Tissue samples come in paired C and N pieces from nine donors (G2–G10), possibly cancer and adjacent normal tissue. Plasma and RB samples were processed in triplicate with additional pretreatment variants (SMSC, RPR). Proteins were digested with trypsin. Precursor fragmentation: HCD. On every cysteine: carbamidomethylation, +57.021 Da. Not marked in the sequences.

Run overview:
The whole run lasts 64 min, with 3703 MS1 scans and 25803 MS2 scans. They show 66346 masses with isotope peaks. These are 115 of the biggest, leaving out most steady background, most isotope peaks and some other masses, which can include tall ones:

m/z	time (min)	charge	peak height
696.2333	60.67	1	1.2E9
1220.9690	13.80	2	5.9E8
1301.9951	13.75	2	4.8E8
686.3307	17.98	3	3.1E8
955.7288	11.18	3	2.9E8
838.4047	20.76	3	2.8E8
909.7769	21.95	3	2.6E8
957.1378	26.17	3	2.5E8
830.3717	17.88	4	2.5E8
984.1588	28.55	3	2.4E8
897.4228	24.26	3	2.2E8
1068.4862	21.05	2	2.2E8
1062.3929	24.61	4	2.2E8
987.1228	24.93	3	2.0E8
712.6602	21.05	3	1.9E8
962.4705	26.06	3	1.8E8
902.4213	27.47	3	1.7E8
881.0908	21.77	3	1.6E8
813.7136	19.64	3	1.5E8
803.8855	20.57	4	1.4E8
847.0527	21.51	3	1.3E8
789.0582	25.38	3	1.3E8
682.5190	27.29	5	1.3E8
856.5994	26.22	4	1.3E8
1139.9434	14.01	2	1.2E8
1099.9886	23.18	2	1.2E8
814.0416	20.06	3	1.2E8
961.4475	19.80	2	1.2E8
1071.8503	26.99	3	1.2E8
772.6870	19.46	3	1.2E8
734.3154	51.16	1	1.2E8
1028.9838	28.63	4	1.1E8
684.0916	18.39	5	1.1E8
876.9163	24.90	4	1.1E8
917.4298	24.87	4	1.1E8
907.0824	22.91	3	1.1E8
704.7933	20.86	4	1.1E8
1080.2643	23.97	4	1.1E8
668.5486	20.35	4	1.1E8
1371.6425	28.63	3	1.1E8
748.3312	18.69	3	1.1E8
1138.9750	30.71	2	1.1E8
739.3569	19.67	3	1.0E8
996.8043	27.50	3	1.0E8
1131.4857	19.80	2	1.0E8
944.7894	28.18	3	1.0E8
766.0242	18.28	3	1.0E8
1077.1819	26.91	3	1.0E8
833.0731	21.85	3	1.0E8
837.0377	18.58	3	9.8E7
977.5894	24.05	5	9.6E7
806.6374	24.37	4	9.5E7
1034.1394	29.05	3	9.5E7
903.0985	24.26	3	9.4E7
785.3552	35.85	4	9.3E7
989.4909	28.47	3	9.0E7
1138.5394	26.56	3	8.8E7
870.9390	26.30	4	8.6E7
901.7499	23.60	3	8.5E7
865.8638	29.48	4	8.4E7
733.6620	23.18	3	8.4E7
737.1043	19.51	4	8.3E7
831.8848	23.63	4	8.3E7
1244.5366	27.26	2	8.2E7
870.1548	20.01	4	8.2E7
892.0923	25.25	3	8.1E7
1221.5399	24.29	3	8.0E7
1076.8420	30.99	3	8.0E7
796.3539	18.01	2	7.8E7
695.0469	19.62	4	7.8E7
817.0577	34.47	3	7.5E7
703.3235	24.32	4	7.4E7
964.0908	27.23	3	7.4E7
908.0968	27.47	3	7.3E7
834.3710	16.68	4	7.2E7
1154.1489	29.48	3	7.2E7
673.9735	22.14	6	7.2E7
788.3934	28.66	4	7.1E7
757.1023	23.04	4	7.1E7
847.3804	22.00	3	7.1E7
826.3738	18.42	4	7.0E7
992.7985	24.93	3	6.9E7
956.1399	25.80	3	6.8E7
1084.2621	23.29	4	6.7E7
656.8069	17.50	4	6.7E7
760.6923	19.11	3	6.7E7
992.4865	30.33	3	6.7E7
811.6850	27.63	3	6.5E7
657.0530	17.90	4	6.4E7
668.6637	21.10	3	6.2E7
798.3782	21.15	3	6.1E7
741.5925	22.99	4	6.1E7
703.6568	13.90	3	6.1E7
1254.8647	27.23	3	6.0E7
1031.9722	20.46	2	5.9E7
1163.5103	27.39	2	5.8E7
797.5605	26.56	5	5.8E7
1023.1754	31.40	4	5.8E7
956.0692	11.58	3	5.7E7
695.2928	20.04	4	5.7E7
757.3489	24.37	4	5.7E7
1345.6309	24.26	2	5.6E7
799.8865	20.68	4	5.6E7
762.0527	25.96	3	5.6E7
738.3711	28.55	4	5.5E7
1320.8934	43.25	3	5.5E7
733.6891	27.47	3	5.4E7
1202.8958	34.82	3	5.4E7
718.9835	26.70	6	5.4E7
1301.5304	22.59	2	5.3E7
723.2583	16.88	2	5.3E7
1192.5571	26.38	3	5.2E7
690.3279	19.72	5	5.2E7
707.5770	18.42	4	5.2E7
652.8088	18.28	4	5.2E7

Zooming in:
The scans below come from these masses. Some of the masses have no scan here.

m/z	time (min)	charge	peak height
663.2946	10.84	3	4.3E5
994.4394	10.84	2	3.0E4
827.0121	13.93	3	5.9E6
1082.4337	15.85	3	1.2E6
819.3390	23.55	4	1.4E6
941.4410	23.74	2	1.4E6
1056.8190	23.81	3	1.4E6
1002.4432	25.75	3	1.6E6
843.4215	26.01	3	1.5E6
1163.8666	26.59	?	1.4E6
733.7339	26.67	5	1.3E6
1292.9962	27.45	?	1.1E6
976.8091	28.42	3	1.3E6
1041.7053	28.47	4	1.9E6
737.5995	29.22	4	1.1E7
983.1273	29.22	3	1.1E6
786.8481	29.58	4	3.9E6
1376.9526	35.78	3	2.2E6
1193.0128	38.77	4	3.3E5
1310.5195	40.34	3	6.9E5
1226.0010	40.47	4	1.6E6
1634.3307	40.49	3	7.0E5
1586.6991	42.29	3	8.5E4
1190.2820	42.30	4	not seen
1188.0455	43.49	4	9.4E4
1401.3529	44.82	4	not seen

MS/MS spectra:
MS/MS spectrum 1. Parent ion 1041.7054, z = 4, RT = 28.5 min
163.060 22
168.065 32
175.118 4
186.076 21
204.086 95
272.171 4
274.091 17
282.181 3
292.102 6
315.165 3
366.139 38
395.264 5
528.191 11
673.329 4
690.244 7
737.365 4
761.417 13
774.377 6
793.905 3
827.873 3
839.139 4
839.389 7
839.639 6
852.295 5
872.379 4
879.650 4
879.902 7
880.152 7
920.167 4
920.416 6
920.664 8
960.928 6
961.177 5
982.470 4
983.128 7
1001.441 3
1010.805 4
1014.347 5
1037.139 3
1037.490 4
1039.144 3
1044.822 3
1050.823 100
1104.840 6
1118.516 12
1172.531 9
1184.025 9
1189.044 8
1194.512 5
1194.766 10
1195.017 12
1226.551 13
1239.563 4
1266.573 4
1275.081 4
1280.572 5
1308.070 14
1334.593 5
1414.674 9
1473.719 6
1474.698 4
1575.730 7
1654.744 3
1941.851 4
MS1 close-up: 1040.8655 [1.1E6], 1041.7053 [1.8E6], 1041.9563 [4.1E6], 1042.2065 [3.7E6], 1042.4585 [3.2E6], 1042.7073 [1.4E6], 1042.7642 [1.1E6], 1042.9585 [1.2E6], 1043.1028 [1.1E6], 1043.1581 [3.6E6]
Peak assignments:
y1 175.118
y2 272.171
y14^2 793.905
b3 315.165
b6 673.329
b7 774.377
b22-H2O^2 1195.017
oxonium HexNAc-2H2O 168.065
oxonium HexNAc-H2O 186.076
oxonium HexNAc 204.086
oxonium HexHexNAc 366.139
oxonium Hex2HexNAc 528.191
Y2^4 839.139
Y3^4 879.650
Y4^4 920.167
Y0^3 983.128
Y1^3 1050.823
Y2^3 1118.516
Y3^3 1172.531
Y4^3 1226.551
Y5^3 1280.572
Y1^2 1575.730
Y2^4 M+1 839.389
Y2^4 M+2 839.639
Y3^4 M+1 879.902
Y3^4 M+2 880.152
Y4^4 M+1 920.416
Y4^4 M+2 920.664
Candidate: KGETWATPNCSEATCEGNNVISLRPR with an N-glycan of about 1216 Da, composition not settled
P(correct): 90%
Alternative assignments: nothing close

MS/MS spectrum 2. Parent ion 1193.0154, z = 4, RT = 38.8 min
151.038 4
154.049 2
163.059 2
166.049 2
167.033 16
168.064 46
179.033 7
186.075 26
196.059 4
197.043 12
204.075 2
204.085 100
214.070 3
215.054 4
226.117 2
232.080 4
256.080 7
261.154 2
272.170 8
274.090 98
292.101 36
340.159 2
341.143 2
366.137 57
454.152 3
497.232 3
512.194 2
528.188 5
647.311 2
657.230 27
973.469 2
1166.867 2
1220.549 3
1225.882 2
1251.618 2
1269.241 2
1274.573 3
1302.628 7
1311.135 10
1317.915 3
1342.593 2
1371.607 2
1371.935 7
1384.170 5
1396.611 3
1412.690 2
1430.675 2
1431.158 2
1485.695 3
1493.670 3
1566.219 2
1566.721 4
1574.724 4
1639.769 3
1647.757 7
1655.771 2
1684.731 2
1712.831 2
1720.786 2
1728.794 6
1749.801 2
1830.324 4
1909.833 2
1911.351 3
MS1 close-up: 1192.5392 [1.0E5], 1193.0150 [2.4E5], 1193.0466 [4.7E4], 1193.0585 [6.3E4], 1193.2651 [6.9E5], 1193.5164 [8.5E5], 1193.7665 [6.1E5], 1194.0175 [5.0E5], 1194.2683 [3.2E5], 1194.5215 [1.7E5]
Peak assignments: nothing assigned
Candidate: no confident match

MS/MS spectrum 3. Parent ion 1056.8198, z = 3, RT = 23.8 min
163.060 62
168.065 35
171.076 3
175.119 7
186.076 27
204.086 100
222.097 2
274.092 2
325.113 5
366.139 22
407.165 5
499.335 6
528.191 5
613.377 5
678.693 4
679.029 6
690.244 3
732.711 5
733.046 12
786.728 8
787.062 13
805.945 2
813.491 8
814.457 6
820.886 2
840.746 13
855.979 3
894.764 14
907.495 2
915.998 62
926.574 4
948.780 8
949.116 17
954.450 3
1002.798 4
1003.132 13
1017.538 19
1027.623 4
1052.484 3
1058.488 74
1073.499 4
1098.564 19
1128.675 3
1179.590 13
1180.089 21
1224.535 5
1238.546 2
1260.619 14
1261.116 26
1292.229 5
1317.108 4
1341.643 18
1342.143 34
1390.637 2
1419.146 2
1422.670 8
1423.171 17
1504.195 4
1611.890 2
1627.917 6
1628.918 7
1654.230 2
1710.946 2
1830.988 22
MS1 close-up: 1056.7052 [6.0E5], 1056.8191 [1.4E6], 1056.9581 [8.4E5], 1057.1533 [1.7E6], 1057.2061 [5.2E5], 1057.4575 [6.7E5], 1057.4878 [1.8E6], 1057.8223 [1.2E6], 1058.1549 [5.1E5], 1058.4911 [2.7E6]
Peak assignments:
y1 175.119
y4 499.335
y5 613.377
y7 813.491
y8 926.574
y9 1027.623
y10 1128.675
oxonium HexNAc-2H2O 168.065
oxonium HexNAc-H2O 186.076
oxonium HexNAc 204.086
oxonium HexHexNAc 366.139
oxonium Hex2HexNAc 528.191
Y2^3 678.693
Y3^3 732.711
Y4^3 786.728
Y0^2 814.457
Y5^3 840.746
Y1^2 915.998
Y2^2 1017.538
Y3^2 1098.564
Y4^2 1179.590
Y5^2 1260.619
Y0 1627.917
Y1 1830.988
Y2^3 M+1 679.029
Y3^3 M+1 733.046
Y4^3 M+1 787.062
Y4^2 M+1 1180.089
Y5^2 M+1 1261.116
Y0 M+1 1628.918
Candidate: LSQGN[Glycan:HexNAc2Hex7]TTLSINPVKR
P(correct): 90%
Alternative assignments: nothing close

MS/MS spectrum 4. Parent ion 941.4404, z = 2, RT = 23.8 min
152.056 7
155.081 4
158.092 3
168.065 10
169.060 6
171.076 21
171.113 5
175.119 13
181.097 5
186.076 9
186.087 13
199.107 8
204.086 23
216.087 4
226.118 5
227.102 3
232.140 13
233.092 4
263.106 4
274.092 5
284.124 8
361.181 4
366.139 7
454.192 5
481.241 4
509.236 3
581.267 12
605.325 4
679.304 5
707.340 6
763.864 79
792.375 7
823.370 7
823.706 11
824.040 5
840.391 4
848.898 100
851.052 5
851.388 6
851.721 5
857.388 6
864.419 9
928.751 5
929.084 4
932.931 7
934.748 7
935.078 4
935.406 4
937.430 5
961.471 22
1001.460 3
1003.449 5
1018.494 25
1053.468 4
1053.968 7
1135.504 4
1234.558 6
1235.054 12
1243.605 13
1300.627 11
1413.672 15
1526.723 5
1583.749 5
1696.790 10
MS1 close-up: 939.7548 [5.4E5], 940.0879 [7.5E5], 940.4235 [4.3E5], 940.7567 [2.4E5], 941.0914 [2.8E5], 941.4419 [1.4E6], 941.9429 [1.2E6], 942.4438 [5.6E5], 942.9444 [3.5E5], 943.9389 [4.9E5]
Peak assignments:
y1 175.119
y2 232.140
y3 361.181
y5 581.267
y8 864.419
y9 961.471
y9^2 481.241
y10 1018.494
y12 1243.605
y13 1300.627
y14 1413.672
y14^2 707.340
y15 1526.723
y15^2 763.864
y16 1583.749
y16^2 792.375
y17 1696.790
y17^2 848.898
b2 186.087
y10-NH3 1001.460
y17-NH3^2 840.391
b2-NH3 169.060
a2 158.092
p-NH3^2 932.931
int. GP 155.081
int. P[Oxidation]G 171.076
int. GI 171.113
int. P[Oxidation]P[Oxidation]-CO 199.107
int. PQ 226.118
int. P[Oxidation]P[Oxidation] 227.102
int. P[Oxidation]GP[Oxidation] 284.124
int. P[Oxidation]GP[Oxidation]P[Oxidation]G 454.192
int. P[Oxidation]P[Oxidation]GPQ 509.236
Candidate: GQP[Oxidation]GP[Oxidation]P[Oxidation]GPQGPP[Oxidation]GIGYEGR
P(correct): 75%
Alternative assignments: other 25%

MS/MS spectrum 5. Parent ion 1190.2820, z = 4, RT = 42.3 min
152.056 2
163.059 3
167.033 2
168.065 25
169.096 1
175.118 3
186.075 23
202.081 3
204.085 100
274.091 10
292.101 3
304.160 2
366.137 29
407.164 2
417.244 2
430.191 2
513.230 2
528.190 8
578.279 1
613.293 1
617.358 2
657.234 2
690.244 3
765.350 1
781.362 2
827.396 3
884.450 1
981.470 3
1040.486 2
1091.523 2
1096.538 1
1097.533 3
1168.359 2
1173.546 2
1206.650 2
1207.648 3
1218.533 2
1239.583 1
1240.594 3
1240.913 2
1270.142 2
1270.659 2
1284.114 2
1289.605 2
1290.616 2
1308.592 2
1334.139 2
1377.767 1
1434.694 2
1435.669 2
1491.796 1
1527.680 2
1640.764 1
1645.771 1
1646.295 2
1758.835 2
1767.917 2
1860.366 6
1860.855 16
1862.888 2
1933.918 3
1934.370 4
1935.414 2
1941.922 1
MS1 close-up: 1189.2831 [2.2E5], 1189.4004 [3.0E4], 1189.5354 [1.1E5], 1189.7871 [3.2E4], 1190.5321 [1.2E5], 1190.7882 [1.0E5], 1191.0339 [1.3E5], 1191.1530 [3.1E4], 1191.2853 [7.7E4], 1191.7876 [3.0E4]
Peak assignments: nothing assigned
Candidate: not identified

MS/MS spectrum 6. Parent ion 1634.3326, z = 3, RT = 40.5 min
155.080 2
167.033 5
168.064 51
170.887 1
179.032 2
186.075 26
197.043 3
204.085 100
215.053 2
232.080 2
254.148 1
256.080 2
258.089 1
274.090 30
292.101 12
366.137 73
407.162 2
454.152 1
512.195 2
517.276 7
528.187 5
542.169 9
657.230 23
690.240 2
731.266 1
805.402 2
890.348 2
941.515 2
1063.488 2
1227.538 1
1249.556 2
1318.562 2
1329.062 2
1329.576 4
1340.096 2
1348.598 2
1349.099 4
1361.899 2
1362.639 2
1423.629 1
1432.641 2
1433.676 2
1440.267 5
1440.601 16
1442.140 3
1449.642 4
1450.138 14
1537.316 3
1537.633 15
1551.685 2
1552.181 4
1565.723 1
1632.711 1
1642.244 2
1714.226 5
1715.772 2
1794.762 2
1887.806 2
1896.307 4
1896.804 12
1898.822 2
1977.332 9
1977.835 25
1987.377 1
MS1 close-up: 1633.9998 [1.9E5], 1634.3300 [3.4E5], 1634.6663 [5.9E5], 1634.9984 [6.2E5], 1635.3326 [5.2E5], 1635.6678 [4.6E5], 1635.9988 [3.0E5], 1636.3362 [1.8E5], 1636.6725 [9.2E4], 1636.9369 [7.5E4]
Peak assignments: nothing assigned
Candidate: not identified

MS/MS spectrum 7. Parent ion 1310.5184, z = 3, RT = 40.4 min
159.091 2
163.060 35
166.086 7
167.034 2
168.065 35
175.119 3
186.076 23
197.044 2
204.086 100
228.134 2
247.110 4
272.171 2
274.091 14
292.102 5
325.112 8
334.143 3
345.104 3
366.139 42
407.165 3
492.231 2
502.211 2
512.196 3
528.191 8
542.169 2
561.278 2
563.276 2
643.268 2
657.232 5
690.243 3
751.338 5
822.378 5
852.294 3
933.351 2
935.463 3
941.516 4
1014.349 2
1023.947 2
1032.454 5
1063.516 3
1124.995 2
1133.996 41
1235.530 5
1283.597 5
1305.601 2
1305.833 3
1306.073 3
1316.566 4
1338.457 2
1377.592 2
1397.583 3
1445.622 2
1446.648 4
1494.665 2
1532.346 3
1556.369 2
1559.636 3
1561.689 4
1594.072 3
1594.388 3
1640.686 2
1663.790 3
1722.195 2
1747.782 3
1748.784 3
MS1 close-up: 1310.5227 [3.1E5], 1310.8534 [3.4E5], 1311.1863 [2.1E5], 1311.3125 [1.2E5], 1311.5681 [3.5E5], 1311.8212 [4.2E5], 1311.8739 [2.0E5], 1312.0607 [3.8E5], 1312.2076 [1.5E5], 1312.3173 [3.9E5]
Peak assignments:
y1 175.119
b2 247.110
b3 334.143
b11 1445.622
y10-NH3 1063.516
b4-H2O 502.211
oxonium HexNAc-2H2O 168.065
oxonium HexNAc-H2O 186.076
oxonium HexNAc 204.086
oxonium HexHexNAc 366.139
oxonium Hex2HexNAc 528.191
Y0^2 1032.454
Y1^2 1133.996
Y2^2 1235.530
Y3^2 1316.566
Y4^2 1397.583
imm. W 159.091
Candidate: VM[Oxidation]SWWDYGYQIAGMANR, glycosylated (about 1865 Da of glycan, composition uncertain), taking the precursor as the M+1 isotope peak
P(correct): 90%
Alternative assignments: nothing close

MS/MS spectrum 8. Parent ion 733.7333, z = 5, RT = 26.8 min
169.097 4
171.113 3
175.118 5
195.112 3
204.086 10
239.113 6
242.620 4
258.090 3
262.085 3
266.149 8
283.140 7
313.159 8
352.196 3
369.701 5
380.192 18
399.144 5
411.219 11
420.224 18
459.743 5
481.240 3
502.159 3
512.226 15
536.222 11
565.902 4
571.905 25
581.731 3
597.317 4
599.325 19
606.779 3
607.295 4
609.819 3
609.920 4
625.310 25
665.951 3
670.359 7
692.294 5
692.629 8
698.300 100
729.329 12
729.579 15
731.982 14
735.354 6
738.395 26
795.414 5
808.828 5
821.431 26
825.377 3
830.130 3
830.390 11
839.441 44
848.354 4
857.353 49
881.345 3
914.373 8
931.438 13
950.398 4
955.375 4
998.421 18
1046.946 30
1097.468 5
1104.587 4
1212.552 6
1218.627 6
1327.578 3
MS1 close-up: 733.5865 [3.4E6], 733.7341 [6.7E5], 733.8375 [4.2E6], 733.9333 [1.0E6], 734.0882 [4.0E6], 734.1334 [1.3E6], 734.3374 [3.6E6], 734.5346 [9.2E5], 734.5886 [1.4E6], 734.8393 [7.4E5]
Peak assignments:
y1 175.118
y6 599.325
y7 670.359
y8 830.390
y9 931.438
y12 1212.552
y12^2 606.779
y13 1327.578
y15^2 808.828
y16^2 857.353
y16^3 571.905
y17^2 914.373
y17^3 609.920
y19^2 998.421
y19^3 665.951
y20^2 1046.946
y20^3 698.300
y21^2 1097.468
y21^3 731.982
y16-H2O^2 848.354
int. PA 169.097
int. PP 195.112
int. HT 239.113
int. PC 258.090
int. TC 262.085
int. PPA 266.149
int. PAN 283.140
int. PPAN 380.192
int. HTC 399.144
int. PCED 502.159
int. HTCI 512.226
Candidate: EFADDRHTCILITPPANPCEDGSHTCAPAGQAR
P(correct): 90%
Alternative assignments: nothing close

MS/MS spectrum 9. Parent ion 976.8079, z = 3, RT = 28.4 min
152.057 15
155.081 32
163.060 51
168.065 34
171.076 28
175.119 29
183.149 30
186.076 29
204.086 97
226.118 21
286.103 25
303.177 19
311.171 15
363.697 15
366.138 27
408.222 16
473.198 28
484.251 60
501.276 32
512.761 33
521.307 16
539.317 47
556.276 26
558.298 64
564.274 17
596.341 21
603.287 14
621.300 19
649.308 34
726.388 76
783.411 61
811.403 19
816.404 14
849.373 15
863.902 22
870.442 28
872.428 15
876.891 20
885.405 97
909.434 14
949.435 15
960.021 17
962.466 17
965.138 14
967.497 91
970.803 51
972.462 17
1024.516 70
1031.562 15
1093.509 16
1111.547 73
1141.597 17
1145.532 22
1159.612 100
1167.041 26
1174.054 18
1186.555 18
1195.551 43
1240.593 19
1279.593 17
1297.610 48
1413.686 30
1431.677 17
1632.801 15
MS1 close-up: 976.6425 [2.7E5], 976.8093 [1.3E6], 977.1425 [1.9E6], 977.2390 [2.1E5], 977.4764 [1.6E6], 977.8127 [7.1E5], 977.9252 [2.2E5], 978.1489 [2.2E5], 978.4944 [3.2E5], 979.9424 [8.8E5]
Peak assignments: nothing assigned
Candidate: unknown

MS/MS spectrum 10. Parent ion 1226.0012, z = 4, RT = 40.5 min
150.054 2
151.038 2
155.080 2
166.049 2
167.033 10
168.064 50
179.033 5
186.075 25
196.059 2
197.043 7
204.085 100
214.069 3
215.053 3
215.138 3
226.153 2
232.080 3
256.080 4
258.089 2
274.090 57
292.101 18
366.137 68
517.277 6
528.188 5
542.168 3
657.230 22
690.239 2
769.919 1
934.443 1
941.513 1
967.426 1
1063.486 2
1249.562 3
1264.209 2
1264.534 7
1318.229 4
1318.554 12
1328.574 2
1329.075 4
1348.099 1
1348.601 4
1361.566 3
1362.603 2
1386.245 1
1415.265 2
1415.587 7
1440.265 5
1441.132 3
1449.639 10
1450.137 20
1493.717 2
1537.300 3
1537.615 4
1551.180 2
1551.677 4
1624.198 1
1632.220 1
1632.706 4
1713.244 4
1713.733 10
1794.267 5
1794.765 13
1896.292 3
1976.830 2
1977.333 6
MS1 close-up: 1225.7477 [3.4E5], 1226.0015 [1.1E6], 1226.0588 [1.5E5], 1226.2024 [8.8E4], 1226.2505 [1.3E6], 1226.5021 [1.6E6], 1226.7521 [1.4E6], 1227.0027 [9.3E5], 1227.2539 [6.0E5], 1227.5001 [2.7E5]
Peak assignments: nothing assigned
Candidate: unidentified

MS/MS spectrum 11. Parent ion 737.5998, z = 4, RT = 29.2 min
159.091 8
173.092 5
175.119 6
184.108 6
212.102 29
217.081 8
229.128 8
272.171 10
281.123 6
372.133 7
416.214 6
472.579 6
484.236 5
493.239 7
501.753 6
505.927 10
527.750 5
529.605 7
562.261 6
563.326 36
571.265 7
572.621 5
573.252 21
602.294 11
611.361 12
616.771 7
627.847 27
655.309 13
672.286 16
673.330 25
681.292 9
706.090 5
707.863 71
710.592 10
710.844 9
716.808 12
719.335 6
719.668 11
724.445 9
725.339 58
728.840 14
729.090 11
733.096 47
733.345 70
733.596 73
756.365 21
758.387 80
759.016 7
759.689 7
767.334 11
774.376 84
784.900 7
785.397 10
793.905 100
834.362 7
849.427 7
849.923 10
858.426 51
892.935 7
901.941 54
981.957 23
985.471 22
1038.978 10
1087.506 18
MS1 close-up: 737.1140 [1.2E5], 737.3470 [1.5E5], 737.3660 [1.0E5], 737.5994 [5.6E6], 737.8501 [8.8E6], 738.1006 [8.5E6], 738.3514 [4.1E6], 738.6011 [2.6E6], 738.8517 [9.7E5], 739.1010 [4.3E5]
Peak assignments:
y1 175.119
y2 272.171
y10^2 563.326
y11^2 627.847
y12^2 707.863
y13^2 758.387
y13^3 505.927
y14^2 793.905
y14^3 529.605
y15^2 858.426
y15^3 572.621
y16^2 901.941
y17^2 981.957
y18^2 1038.978
y19^2 1087.506
y19^3 725.339
y20^3 759.016
b4 416.214
b5 602.294
b6 673.330
b7 774.376
b9 985.471
b9^2 493.239
b10^2 573.252
b11^2 616.771
b12^2 681.292
b13^2 716.808
b14^2 767.334
y5-NH3 611.361
y6-NH3 724.445
y14-H2O^2 784.900
y14-NH3^2 785.397
y15-H2O^2 849.427
y16-H2O^2 892.935
b7-H2O 756.365
b9-H2O^2 484.236
b12-H2O^2 672.286
p-H2O^4 733.096
p-NH3^4 733.345
int. AT 173.092
int. PN-CO 184.108
int. PN 212.102
int. SE 217.081
int. PNC 372.133
imm. W 159.091
p-NH3^4 M+1 733.596
y15-H2O^2 M+1 849.923
Candidate: KGETWATPNCSEATCEGNNVISLRPR
P(correct): 99%
Alternative assignments: nothing close

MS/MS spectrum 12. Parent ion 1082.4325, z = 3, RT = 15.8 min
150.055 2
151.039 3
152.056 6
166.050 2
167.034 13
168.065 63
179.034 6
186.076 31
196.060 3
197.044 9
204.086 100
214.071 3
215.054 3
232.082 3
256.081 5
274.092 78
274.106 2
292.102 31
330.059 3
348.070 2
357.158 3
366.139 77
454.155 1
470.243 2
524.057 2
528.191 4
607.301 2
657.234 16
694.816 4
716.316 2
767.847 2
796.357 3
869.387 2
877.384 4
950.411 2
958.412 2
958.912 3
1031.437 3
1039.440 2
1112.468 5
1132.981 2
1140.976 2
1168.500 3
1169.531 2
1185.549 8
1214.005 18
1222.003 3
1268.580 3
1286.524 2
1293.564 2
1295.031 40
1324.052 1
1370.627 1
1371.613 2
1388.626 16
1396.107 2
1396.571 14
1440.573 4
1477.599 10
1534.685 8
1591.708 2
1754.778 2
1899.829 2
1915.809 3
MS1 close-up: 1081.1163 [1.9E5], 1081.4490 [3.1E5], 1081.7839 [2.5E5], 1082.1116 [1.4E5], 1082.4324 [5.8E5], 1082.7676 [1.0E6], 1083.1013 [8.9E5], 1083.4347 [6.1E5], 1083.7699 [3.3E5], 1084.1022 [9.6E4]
Peak assignments:
y6 716.316
b3 357.158
b4 470.243
b5 607.301
b9 1039.440
oxonium HexNAc-2H2O 168.065
oxonium HexNAc-H2O 186.076
oxonium HexNAc 204.086
oxonium NeuAc-H2O 274.092
oxonium NeuAc 292.102
oxonium HexHexNAc 366.139
oxonium Hex2HexNAc 528.191
oxonium HexHexNAcNeuAc 657.234
Y1^2 694.816
Y1+Fuc^2 767.847
Y2^2 796.357
Y2+Fuc^2 869.387
Y3^2 877.384
Y4^2 958.412
Y0 1185.549
Y1 1388.626
Y1+Fuc 1534.685
Y2 1591.708
Y4 1915.809
Y4^2 M+1 958.912
Candidate: CPVIHGN[Glycan:HexNAc4Hex5Fuc1NeuAc1]CTK
P(correct): 90%
Alternative assignments: nothing close

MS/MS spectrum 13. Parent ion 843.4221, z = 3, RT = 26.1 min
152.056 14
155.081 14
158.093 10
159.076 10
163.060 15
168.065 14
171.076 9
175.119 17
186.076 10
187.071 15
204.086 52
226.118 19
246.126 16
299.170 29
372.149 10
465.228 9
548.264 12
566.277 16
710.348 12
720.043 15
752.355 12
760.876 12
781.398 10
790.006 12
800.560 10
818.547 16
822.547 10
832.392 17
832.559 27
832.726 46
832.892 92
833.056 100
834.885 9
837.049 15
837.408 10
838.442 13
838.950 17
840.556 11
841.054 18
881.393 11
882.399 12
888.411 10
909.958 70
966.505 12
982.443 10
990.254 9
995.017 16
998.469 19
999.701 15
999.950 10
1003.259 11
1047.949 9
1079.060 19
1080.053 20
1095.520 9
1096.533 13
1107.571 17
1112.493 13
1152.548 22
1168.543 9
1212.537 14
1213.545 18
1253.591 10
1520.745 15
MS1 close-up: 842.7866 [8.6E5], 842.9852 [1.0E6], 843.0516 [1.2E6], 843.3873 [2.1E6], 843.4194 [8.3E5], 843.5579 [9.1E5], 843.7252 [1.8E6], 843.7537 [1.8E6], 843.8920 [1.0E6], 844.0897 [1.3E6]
Peak assignments:
y10 998.469
y11 1095.520
y11^2 548.264
y12 1152.548
y13 1253.591
y16 1520.745
y16^2 760.876
y19^2 909.958
y20^2 966.505
y21^2 995.017
y23^2 1079.060
y24^2 1107.571
y25^3 781.398
b2 187.071
b4 372.149
b8 710.348
y16-NH3^2 752.355
a2 159.076
p-H2O^3 837.408
int. GPA 226.118
int. P[Oxidation]GK 299.170
Candidate: GEQGPAGLP[Oxidation]GKPGLTGPP[Oxidation]GNMGPQGPK
P(correct): 25%
Alternative assignments: GEQGPAGLP[Oxidation]GKPGLTGPPGNM[Oxidation]GPQGPK 5%; other 70%

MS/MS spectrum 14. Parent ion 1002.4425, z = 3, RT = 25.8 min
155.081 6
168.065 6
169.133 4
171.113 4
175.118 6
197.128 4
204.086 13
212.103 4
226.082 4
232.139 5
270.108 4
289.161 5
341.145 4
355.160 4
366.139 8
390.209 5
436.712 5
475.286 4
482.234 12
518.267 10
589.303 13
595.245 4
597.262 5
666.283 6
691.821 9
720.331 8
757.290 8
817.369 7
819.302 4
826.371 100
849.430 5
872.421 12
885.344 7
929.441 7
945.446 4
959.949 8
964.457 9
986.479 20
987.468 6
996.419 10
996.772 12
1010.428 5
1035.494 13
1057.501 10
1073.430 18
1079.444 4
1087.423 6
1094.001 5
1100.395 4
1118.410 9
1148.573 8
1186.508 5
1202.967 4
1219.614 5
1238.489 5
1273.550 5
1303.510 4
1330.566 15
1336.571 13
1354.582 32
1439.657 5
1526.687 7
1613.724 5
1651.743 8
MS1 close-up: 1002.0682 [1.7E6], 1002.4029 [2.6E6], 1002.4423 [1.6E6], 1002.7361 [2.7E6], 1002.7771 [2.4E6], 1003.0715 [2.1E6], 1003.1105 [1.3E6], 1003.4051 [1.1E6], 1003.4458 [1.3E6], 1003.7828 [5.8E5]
Peak assignments:
y1 175.118
y2 232.139
y3 289.161
y4 390.209
y6 518.267
y7 589.303
y10 872.421
y10^2 436.712
y11 929.441
y13 1057.501
y17^2 691.821
y18 1439.657
y18^2 720.331
y20 1651.743
y20^2 826.371
y23^2 959.949
y27^2 1094.001
b10 819.302
b14 1087.423
b17 1354.582
y20-H2O^2 817.369
b17-H2O 1336.571
p-NH3^3 996.772
int. GP 155.081
int. GPG 212.103
int. DGP 270.108
int. ADGP 341.145
int. PGEA 355.160
Candidate: GTGGSTGDADGPGGPGIPDGPGGNAGGPGEAGATGGR
P(correct): 90%
Alternative assignments: nothing close
Likely co-fragmented peptide: LGNNEACSSCHCSPVGSLSTQCDSYGR [z=3] - b2 171.113, y4 482.234, y5 597.262, y6 757.290, y7 885.344, y9 1073.430, y10 1186.508, y11 1273.550, y12 1330.566, y14 1526.687, y15 1613.724

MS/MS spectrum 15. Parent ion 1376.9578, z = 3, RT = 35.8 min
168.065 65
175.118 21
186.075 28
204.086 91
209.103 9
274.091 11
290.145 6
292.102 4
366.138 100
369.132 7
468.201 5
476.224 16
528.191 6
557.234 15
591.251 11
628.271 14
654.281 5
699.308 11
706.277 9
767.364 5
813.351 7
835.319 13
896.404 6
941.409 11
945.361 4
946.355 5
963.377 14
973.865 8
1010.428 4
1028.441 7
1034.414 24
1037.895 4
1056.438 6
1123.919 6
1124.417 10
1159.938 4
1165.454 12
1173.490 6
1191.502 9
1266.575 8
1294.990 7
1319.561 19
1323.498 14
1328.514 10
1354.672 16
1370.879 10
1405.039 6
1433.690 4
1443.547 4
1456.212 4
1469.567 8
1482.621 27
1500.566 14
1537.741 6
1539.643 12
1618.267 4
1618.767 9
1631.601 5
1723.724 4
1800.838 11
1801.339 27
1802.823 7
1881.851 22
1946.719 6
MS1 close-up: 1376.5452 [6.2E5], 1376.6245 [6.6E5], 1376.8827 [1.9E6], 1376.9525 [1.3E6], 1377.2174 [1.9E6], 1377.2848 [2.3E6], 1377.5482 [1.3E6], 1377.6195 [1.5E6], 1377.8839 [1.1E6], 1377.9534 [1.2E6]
Peak assignments:
b2 209.103
b3 369.132
b4 468.201
b5 654.281
b6 767.364
b7 896.404
b8 1056.438
b10 1266.575
a8 1028.441
oxonium HexNAc-2H2O 168.065
oxonium HexNAc-H2O 186.075
oxonium HexNAc 204.086
oxonium HexHexNAc 366.138
oxonium Hex2HexNAc 528.191
Y1^2 1354.672
Y2^2 1456.212
Y4^2 1618.267
Y4^2 M+1 1618.767
Candidate: AHCVWLECPIPDAPVVTNVTVK carrying about 1623 Da of N-glycan of unsettled composition, taking the precursor as the M+1 isotope peak
P(correct): 90%
Alternative assignments: nothing close

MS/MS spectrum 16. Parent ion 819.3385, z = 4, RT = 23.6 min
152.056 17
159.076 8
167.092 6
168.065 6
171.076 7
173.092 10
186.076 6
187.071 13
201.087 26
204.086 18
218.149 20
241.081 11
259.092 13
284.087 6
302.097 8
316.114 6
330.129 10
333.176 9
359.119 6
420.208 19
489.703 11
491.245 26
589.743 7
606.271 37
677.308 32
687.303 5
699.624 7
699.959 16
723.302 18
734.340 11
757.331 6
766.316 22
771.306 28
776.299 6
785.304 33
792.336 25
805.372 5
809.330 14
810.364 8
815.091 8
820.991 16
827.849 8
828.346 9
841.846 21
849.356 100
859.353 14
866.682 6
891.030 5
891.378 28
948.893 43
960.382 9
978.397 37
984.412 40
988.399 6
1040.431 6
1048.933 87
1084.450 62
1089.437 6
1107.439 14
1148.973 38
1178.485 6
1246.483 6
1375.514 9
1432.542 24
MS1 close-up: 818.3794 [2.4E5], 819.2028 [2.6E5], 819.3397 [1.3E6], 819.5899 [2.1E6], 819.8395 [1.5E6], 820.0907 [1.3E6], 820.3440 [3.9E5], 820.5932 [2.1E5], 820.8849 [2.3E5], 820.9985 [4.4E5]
Peak assignments:
y2 218.149
y3 333.176
y3^2 167.092
y4 420.208
y5 491.245
y6 606.271
y7 677.308
y8 792.336
y9 849.356
y10 978.397
y10^2 489.703
y11 1107.439
y12 1178.485
y12^2 589.743
b6 687.303
b8 859.353
b9 988.399
b11 1246.483
b12 1375.514
b13 1432.542
b14^2 785.304
b15^2 841.846
b16^2 891.378
b17^2 948.893
b18^2 984.412
b19^2 1048.933
b19^3 699.624
b20^2 1084.450
b20^3 723.302
b21^2 1148.973
b21^3 766.316
b22^3 809.330
b23^3 828.346
b24^3 866.682
y10-H2O 960.382
y11-H2O 1089.437
b14-H2O^2 776.299
int. AS 159.076
int. AE-CO 173.092
int. GE 187.071
int. AE 201.087
int. EE-H2O 241.081
int. EE 259.092
int. EGD-H2O 284.087
int. EGD 302.097
int. EEG 316.114
int. EAE 330.129
int. GDAD 359.119
b19^3 M+1 699.959
Candidate: SRGEQEGDEEEEGHIVDAEAEEGDADASDAK
P(correct): 99%
Alternative assignments: nothing close

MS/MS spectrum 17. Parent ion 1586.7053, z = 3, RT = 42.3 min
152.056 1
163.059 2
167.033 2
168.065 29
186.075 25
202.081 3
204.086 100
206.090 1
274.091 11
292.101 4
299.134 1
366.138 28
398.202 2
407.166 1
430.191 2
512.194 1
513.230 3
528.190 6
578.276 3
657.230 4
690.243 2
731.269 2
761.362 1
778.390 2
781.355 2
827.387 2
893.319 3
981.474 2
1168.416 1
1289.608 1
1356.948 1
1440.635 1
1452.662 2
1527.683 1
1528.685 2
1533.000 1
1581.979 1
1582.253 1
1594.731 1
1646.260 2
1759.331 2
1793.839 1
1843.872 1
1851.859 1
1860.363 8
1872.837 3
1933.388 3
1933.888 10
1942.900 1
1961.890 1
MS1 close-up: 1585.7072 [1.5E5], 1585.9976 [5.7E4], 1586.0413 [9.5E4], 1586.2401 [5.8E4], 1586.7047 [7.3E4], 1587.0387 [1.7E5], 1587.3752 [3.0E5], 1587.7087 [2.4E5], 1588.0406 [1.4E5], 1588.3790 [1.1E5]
Peak assignments:
y5 578.276
y7 778.390
b2 202.081
b4 430.191
b8 827.387
b12 1289.608
b13 1452.662
b15 1594.731
b17 1793.839
y7-NH3 761.362
oxonium HexNAc-2H2O 168.065
oxonium HexNAc-H2O 186.075
oxonium HexNAc 204.086
oxonium HexHexNAc 366.138
oxonium HexHexNAcFuc 512.194
oxonium Hex2HexNAc 528.190
Y2+Fuc^3 1356.948
Y1^2 1860.363
Y1+Fuc^2 1933.388
Y2^2 1961.890
int. PSN 299.134
int. PSNV 398.202
int. PSNVD 513.230
Y1+Fuc^2 M+1 1933.888
Candidate: SNLDPSNVDSLFYAAQASQALSGCEISISNETK with an N-glycan of about 1241 Da, composition not settled
P(correct): 90%
Alternative assignments: nothing close

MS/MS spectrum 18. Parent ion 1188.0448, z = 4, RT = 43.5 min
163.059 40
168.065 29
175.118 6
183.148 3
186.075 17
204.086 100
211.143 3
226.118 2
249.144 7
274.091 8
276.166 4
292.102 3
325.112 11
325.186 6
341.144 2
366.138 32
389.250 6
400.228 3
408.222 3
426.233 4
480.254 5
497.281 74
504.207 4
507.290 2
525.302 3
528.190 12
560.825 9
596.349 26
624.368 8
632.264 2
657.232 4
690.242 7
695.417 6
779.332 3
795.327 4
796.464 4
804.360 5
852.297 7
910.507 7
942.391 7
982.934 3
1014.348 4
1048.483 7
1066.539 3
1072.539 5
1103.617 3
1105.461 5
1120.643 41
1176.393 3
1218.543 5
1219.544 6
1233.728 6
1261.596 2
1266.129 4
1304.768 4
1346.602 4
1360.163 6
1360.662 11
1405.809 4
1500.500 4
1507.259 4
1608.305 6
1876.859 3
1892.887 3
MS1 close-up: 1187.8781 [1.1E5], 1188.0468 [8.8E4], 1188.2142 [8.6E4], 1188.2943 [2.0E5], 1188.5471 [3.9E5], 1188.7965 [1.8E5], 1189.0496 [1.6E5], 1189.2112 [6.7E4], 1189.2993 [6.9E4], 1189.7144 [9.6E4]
Peak assignments: nothing assigned
Candidate: not identified

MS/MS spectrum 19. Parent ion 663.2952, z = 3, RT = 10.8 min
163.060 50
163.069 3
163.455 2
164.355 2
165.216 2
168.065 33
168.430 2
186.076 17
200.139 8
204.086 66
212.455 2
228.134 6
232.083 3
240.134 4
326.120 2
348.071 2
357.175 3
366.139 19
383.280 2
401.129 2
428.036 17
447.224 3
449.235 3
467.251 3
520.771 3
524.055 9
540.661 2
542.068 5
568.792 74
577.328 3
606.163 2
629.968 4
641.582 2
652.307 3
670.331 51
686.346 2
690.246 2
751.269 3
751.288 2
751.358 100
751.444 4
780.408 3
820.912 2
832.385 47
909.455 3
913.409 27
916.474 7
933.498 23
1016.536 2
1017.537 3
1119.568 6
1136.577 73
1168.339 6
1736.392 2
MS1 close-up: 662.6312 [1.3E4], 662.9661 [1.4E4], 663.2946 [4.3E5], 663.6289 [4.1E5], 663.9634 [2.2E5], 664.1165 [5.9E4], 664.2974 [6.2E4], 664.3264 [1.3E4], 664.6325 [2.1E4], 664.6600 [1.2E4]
Peak assignments:
y4 449.235
y5 577.328
b2 228.134
b3 357.175
b6 686.346
a2 200.139
oxonium HexNAc-2H2O 168.065
oxonium HexNAc-H2O 186.076
oxonium HexNAc 204.086
oxonium HexHexNAc 366.139
Y2^3 447.224
Y0^2 467.251
Y1^2 568.792
Y2^2 670.331
Y3^2 751.358
Y4^2 832.385
Y5^2 913.409
Y0 933.498
Y1 1136.577
Candidate: NLEKN[Glycan:HexNAc2Hex4]STK
P(correct): 90%
Alternative assignments: nothing close

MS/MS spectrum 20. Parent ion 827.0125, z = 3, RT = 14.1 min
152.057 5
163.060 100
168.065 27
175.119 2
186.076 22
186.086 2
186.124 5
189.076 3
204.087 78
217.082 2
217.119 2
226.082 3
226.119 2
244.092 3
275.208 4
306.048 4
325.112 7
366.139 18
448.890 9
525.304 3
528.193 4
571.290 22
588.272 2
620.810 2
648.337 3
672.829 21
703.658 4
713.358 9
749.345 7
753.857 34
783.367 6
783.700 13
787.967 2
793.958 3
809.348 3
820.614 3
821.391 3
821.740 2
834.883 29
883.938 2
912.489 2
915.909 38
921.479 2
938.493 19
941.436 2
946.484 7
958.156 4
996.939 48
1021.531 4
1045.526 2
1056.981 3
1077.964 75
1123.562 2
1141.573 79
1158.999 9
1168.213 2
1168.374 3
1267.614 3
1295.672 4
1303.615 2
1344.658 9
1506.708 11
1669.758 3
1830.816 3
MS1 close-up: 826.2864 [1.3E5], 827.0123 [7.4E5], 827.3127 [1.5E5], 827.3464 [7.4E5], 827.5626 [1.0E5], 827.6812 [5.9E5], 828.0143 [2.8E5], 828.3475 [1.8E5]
Peak assignments:
y2 275.208
y4 525.304
oxonium HexNAc-2H2O 168.065
oxonium HexNAc-H2O 186.076
oxonium HexNAc 204.087
oxonium HexHexNAc 366.139
Y2^3 448.890
oxonium Hex2HexNAc 528.193
Y1^2 571.290
Y2^2 672.829
Y3^2 753.857
Y4^2 834.883
Y5^2 915.909
Y0 938.493
Y1 1141.573
Y2 1344.658
Y3 1506.708
Y5 1830.816
int. ES 217.082
int. NE-H2O 226.082
int. NE 244.092
Candidate: GIN[Glycan:HexNAc2Hex7]ESYKK
P(correct): 90%
Alternative assignments: nothing close

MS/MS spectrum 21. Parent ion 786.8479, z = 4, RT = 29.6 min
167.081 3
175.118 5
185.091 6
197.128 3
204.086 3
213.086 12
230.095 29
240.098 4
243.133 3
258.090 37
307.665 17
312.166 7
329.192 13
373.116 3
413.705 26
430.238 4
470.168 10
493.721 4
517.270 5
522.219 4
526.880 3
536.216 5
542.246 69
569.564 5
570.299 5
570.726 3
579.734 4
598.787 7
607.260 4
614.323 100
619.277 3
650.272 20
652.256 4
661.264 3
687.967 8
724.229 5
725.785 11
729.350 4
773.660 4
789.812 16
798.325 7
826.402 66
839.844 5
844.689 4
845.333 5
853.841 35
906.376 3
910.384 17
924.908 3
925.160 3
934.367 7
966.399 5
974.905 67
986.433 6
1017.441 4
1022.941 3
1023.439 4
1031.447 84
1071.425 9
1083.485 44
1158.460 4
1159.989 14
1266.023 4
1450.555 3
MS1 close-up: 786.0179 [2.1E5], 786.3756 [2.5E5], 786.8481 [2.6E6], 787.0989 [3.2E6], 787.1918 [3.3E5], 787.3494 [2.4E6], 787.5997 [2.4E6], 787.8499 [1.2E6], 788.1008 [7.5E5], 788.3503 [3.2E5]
Peak assignments:
y1 175.118
y3 329.192
y4 430.238
y5 517.270
y6 614.323
y6^2 307.665
y7 729.350
y8 826.402
y8^2 413.705
y9 986.433
y9^2 493.721
y10 1083.485
y10^2 542.246
y11^2 598.787
b5 724.229
b7 934.367
b8 1071.425
b8^2 536.216
b9 1158.460
b9^2 579.734
b10^2 661.264
b11 1450.555
b11^2 725.785
b12^2 789.812
b12^3 526.880
b13^2 853.841
b13^3 569.564
b14^2 910.384
b14^3 607.260
b15^2 974.905
b15^3 650.272
b16^2 1031.447
b16^3 687.967
b18^2 1159.989
b18^3 773.660
b20^2 1266.023
y3-NH3 312.166
b9-H2O^2 570.726
b10-H2O^2 652.256
b13-NH3^2 845.333
b15-NH3^2 966.399
b16-NH3^2 1022.941
a7 906.376
int. PS-H2O 167.081
int. PS 185.091
int. PD 213.086
int. PC-CO 230.095
int. LE 243.133
int. PC 258.090
int. CPD 373.116
int. PCPD 470.168
b16-NH3^2 M+1 1023.439
Candidate: CSCCRPLHSYEQQLELPCPDPSTPGR
P(correct): 99%
Alternative assignments: nothing close

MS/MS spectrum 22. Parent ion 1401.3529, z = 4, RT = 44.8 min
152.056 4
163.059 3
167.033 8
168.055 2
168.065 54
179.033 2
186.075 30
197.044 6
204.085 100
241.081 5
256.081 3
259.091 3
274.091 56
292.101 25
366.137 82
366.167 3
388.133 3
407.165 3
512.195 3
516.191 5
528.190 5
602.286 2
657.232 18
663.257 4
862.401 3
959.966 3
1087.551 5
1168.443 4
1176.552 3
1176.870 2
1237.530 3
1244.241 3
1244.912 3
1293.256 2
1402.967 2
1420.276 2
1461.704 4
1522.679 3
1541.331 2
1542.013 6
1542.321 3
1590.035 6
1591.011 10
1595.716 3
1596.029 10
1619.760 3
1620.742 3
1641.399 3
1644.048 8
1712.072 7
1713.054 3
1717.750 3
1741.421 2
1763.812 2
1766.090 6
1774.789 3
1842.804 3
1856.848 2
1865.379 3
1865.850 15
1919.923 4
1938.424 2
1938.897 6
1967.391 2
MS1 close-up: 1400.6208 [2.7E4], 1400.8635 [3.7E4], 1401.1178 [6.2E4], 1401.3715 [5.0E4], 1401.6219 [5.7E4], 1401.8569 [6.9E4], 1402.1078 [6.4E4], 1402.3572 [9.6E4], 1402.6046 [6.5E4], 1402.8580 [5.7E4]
Peak assignments: nothing assigned
Candidate: none found

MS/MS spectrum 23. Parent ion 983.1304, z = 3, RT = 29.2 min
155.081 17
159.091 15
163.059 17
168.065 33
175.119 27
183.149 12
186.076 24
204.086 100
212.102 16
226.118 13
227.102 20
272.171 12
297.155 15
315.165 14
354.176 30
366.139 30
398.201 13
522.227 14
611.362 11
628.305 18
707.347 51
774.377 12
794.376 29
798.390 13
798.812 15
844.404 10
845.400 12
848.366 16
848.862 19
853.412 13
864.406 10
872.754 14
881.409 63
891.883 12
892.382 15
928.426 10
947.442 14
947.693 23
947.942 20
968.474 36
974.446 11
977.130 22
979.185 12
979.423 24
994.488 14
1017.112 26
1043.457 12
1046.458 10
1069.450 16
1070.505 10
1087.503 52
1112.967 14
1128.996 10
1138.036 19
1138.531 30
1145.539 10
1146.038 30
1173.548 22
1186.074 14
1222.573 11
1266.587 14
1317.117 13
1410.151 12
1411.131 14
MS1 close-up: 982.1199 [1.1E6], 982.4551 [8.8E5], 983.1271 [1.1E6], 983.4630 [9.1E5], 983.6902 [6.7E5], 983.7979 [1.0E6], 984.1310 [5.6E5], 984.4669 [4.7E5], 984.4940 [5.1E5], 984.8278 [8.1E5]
Same neutral mass as scan 11, at another charge and at about the same time. The peaks in common include scan 11's b7, y1, y2 and y19^2.
Peak assignments:
y1 175.119
y2 272.171
y19^2 1087.503
y20^2 1138.036
y21^2 1173.548
y22^2 1266.587
y23^2 1317.117
y25^2 1410.151
b3 315.165
b7 774.377
y5-NH3 611.362
b3-H2O 297.155
b4-H2O 398.201
b8-H2O 853.412
p-H2O^3 977.130
imm. W 159.091
y20^2 M+1 1138.531
Candidate: KGETWATPNCSEATCEGNNVISLRPR
P(correct): 90%
Alternative assignments: nothing close

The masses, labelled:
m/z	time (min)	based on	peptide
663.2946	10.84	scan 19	NLEKN[Glycan:HexNAc2Hex4]STK
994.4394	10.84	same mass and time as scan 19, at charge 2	NLEKN[Glycan:HexNAc2Hex4]STK
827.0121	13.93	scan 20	GIN[Glycan:HexNAc2Hex7]ESYKK
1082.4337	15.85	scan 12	CPVIHGN[Glycan:HexNAc4Hex5Fuc1NeuAc1]CTK
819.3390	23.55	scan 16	SRGEQEGDEEEEGHIVDAEAEEGDADASDAK
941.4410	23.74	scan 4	GQP[Oxidation]GP[Oxidation]P[Oxidation]GPQGPP[Oxidation]GIGYEGR (uncertain)
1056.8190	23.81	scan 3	LSQGN[Glycan:HexNAc2Hex7]TTLSINPVKR
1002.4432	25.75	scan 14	GTGGSTGDADGPGGPGIPDGPGGNAGGPGEAGATGGR
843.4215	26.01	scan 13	GEQGPAGLP[Oxidation]GKPGLTGPP[Oxidation]GNMGPQGPK (only a guess)
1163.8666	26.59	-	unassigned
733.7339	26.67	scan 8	EFADDRHTCILITPPANPCEDGSHTCAPAGQAR
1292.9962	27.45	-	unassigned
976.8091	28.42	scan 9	unassigned
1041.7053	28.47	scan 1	KGETWATPNCSEATCEGNNVISLRPR plus an N-glycan near 1216 Da; its composition is open
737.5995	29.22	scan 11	KGETWATPNCSEATCEGNNVISLRPR
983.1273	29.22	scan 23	KGETWATPNCSEATCEGNNVISLRPR
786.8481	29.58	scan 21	CSCCRPLHSYEQQLELPCPDPSTPGR
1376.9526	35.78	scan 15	AHCVWLECPIPDAPVVTNVTVK, glycosylated (about 1623 Da of glycan, composition uncertain), taking the precursor as the M+1 isotope peak
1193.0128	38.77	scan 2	unassigned
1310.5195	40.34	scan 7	VM[Oxidation]SWWDYGYQIAGMANR carrying about 1865 Da of N-glycan of unsettled composition, taking the precursor as the M+1 isotope peak
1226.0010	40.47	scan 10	unassigned
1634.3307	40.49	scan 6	unassigned
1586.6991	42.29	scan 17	SNLDPSNVDSLFYAAQASQALSGCEISISNETK with an N-glycan of about 1241 Da, composition not settled
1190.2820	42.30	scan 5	unassigned
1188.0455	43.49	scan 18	unassigned
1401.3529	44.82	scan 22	unassigned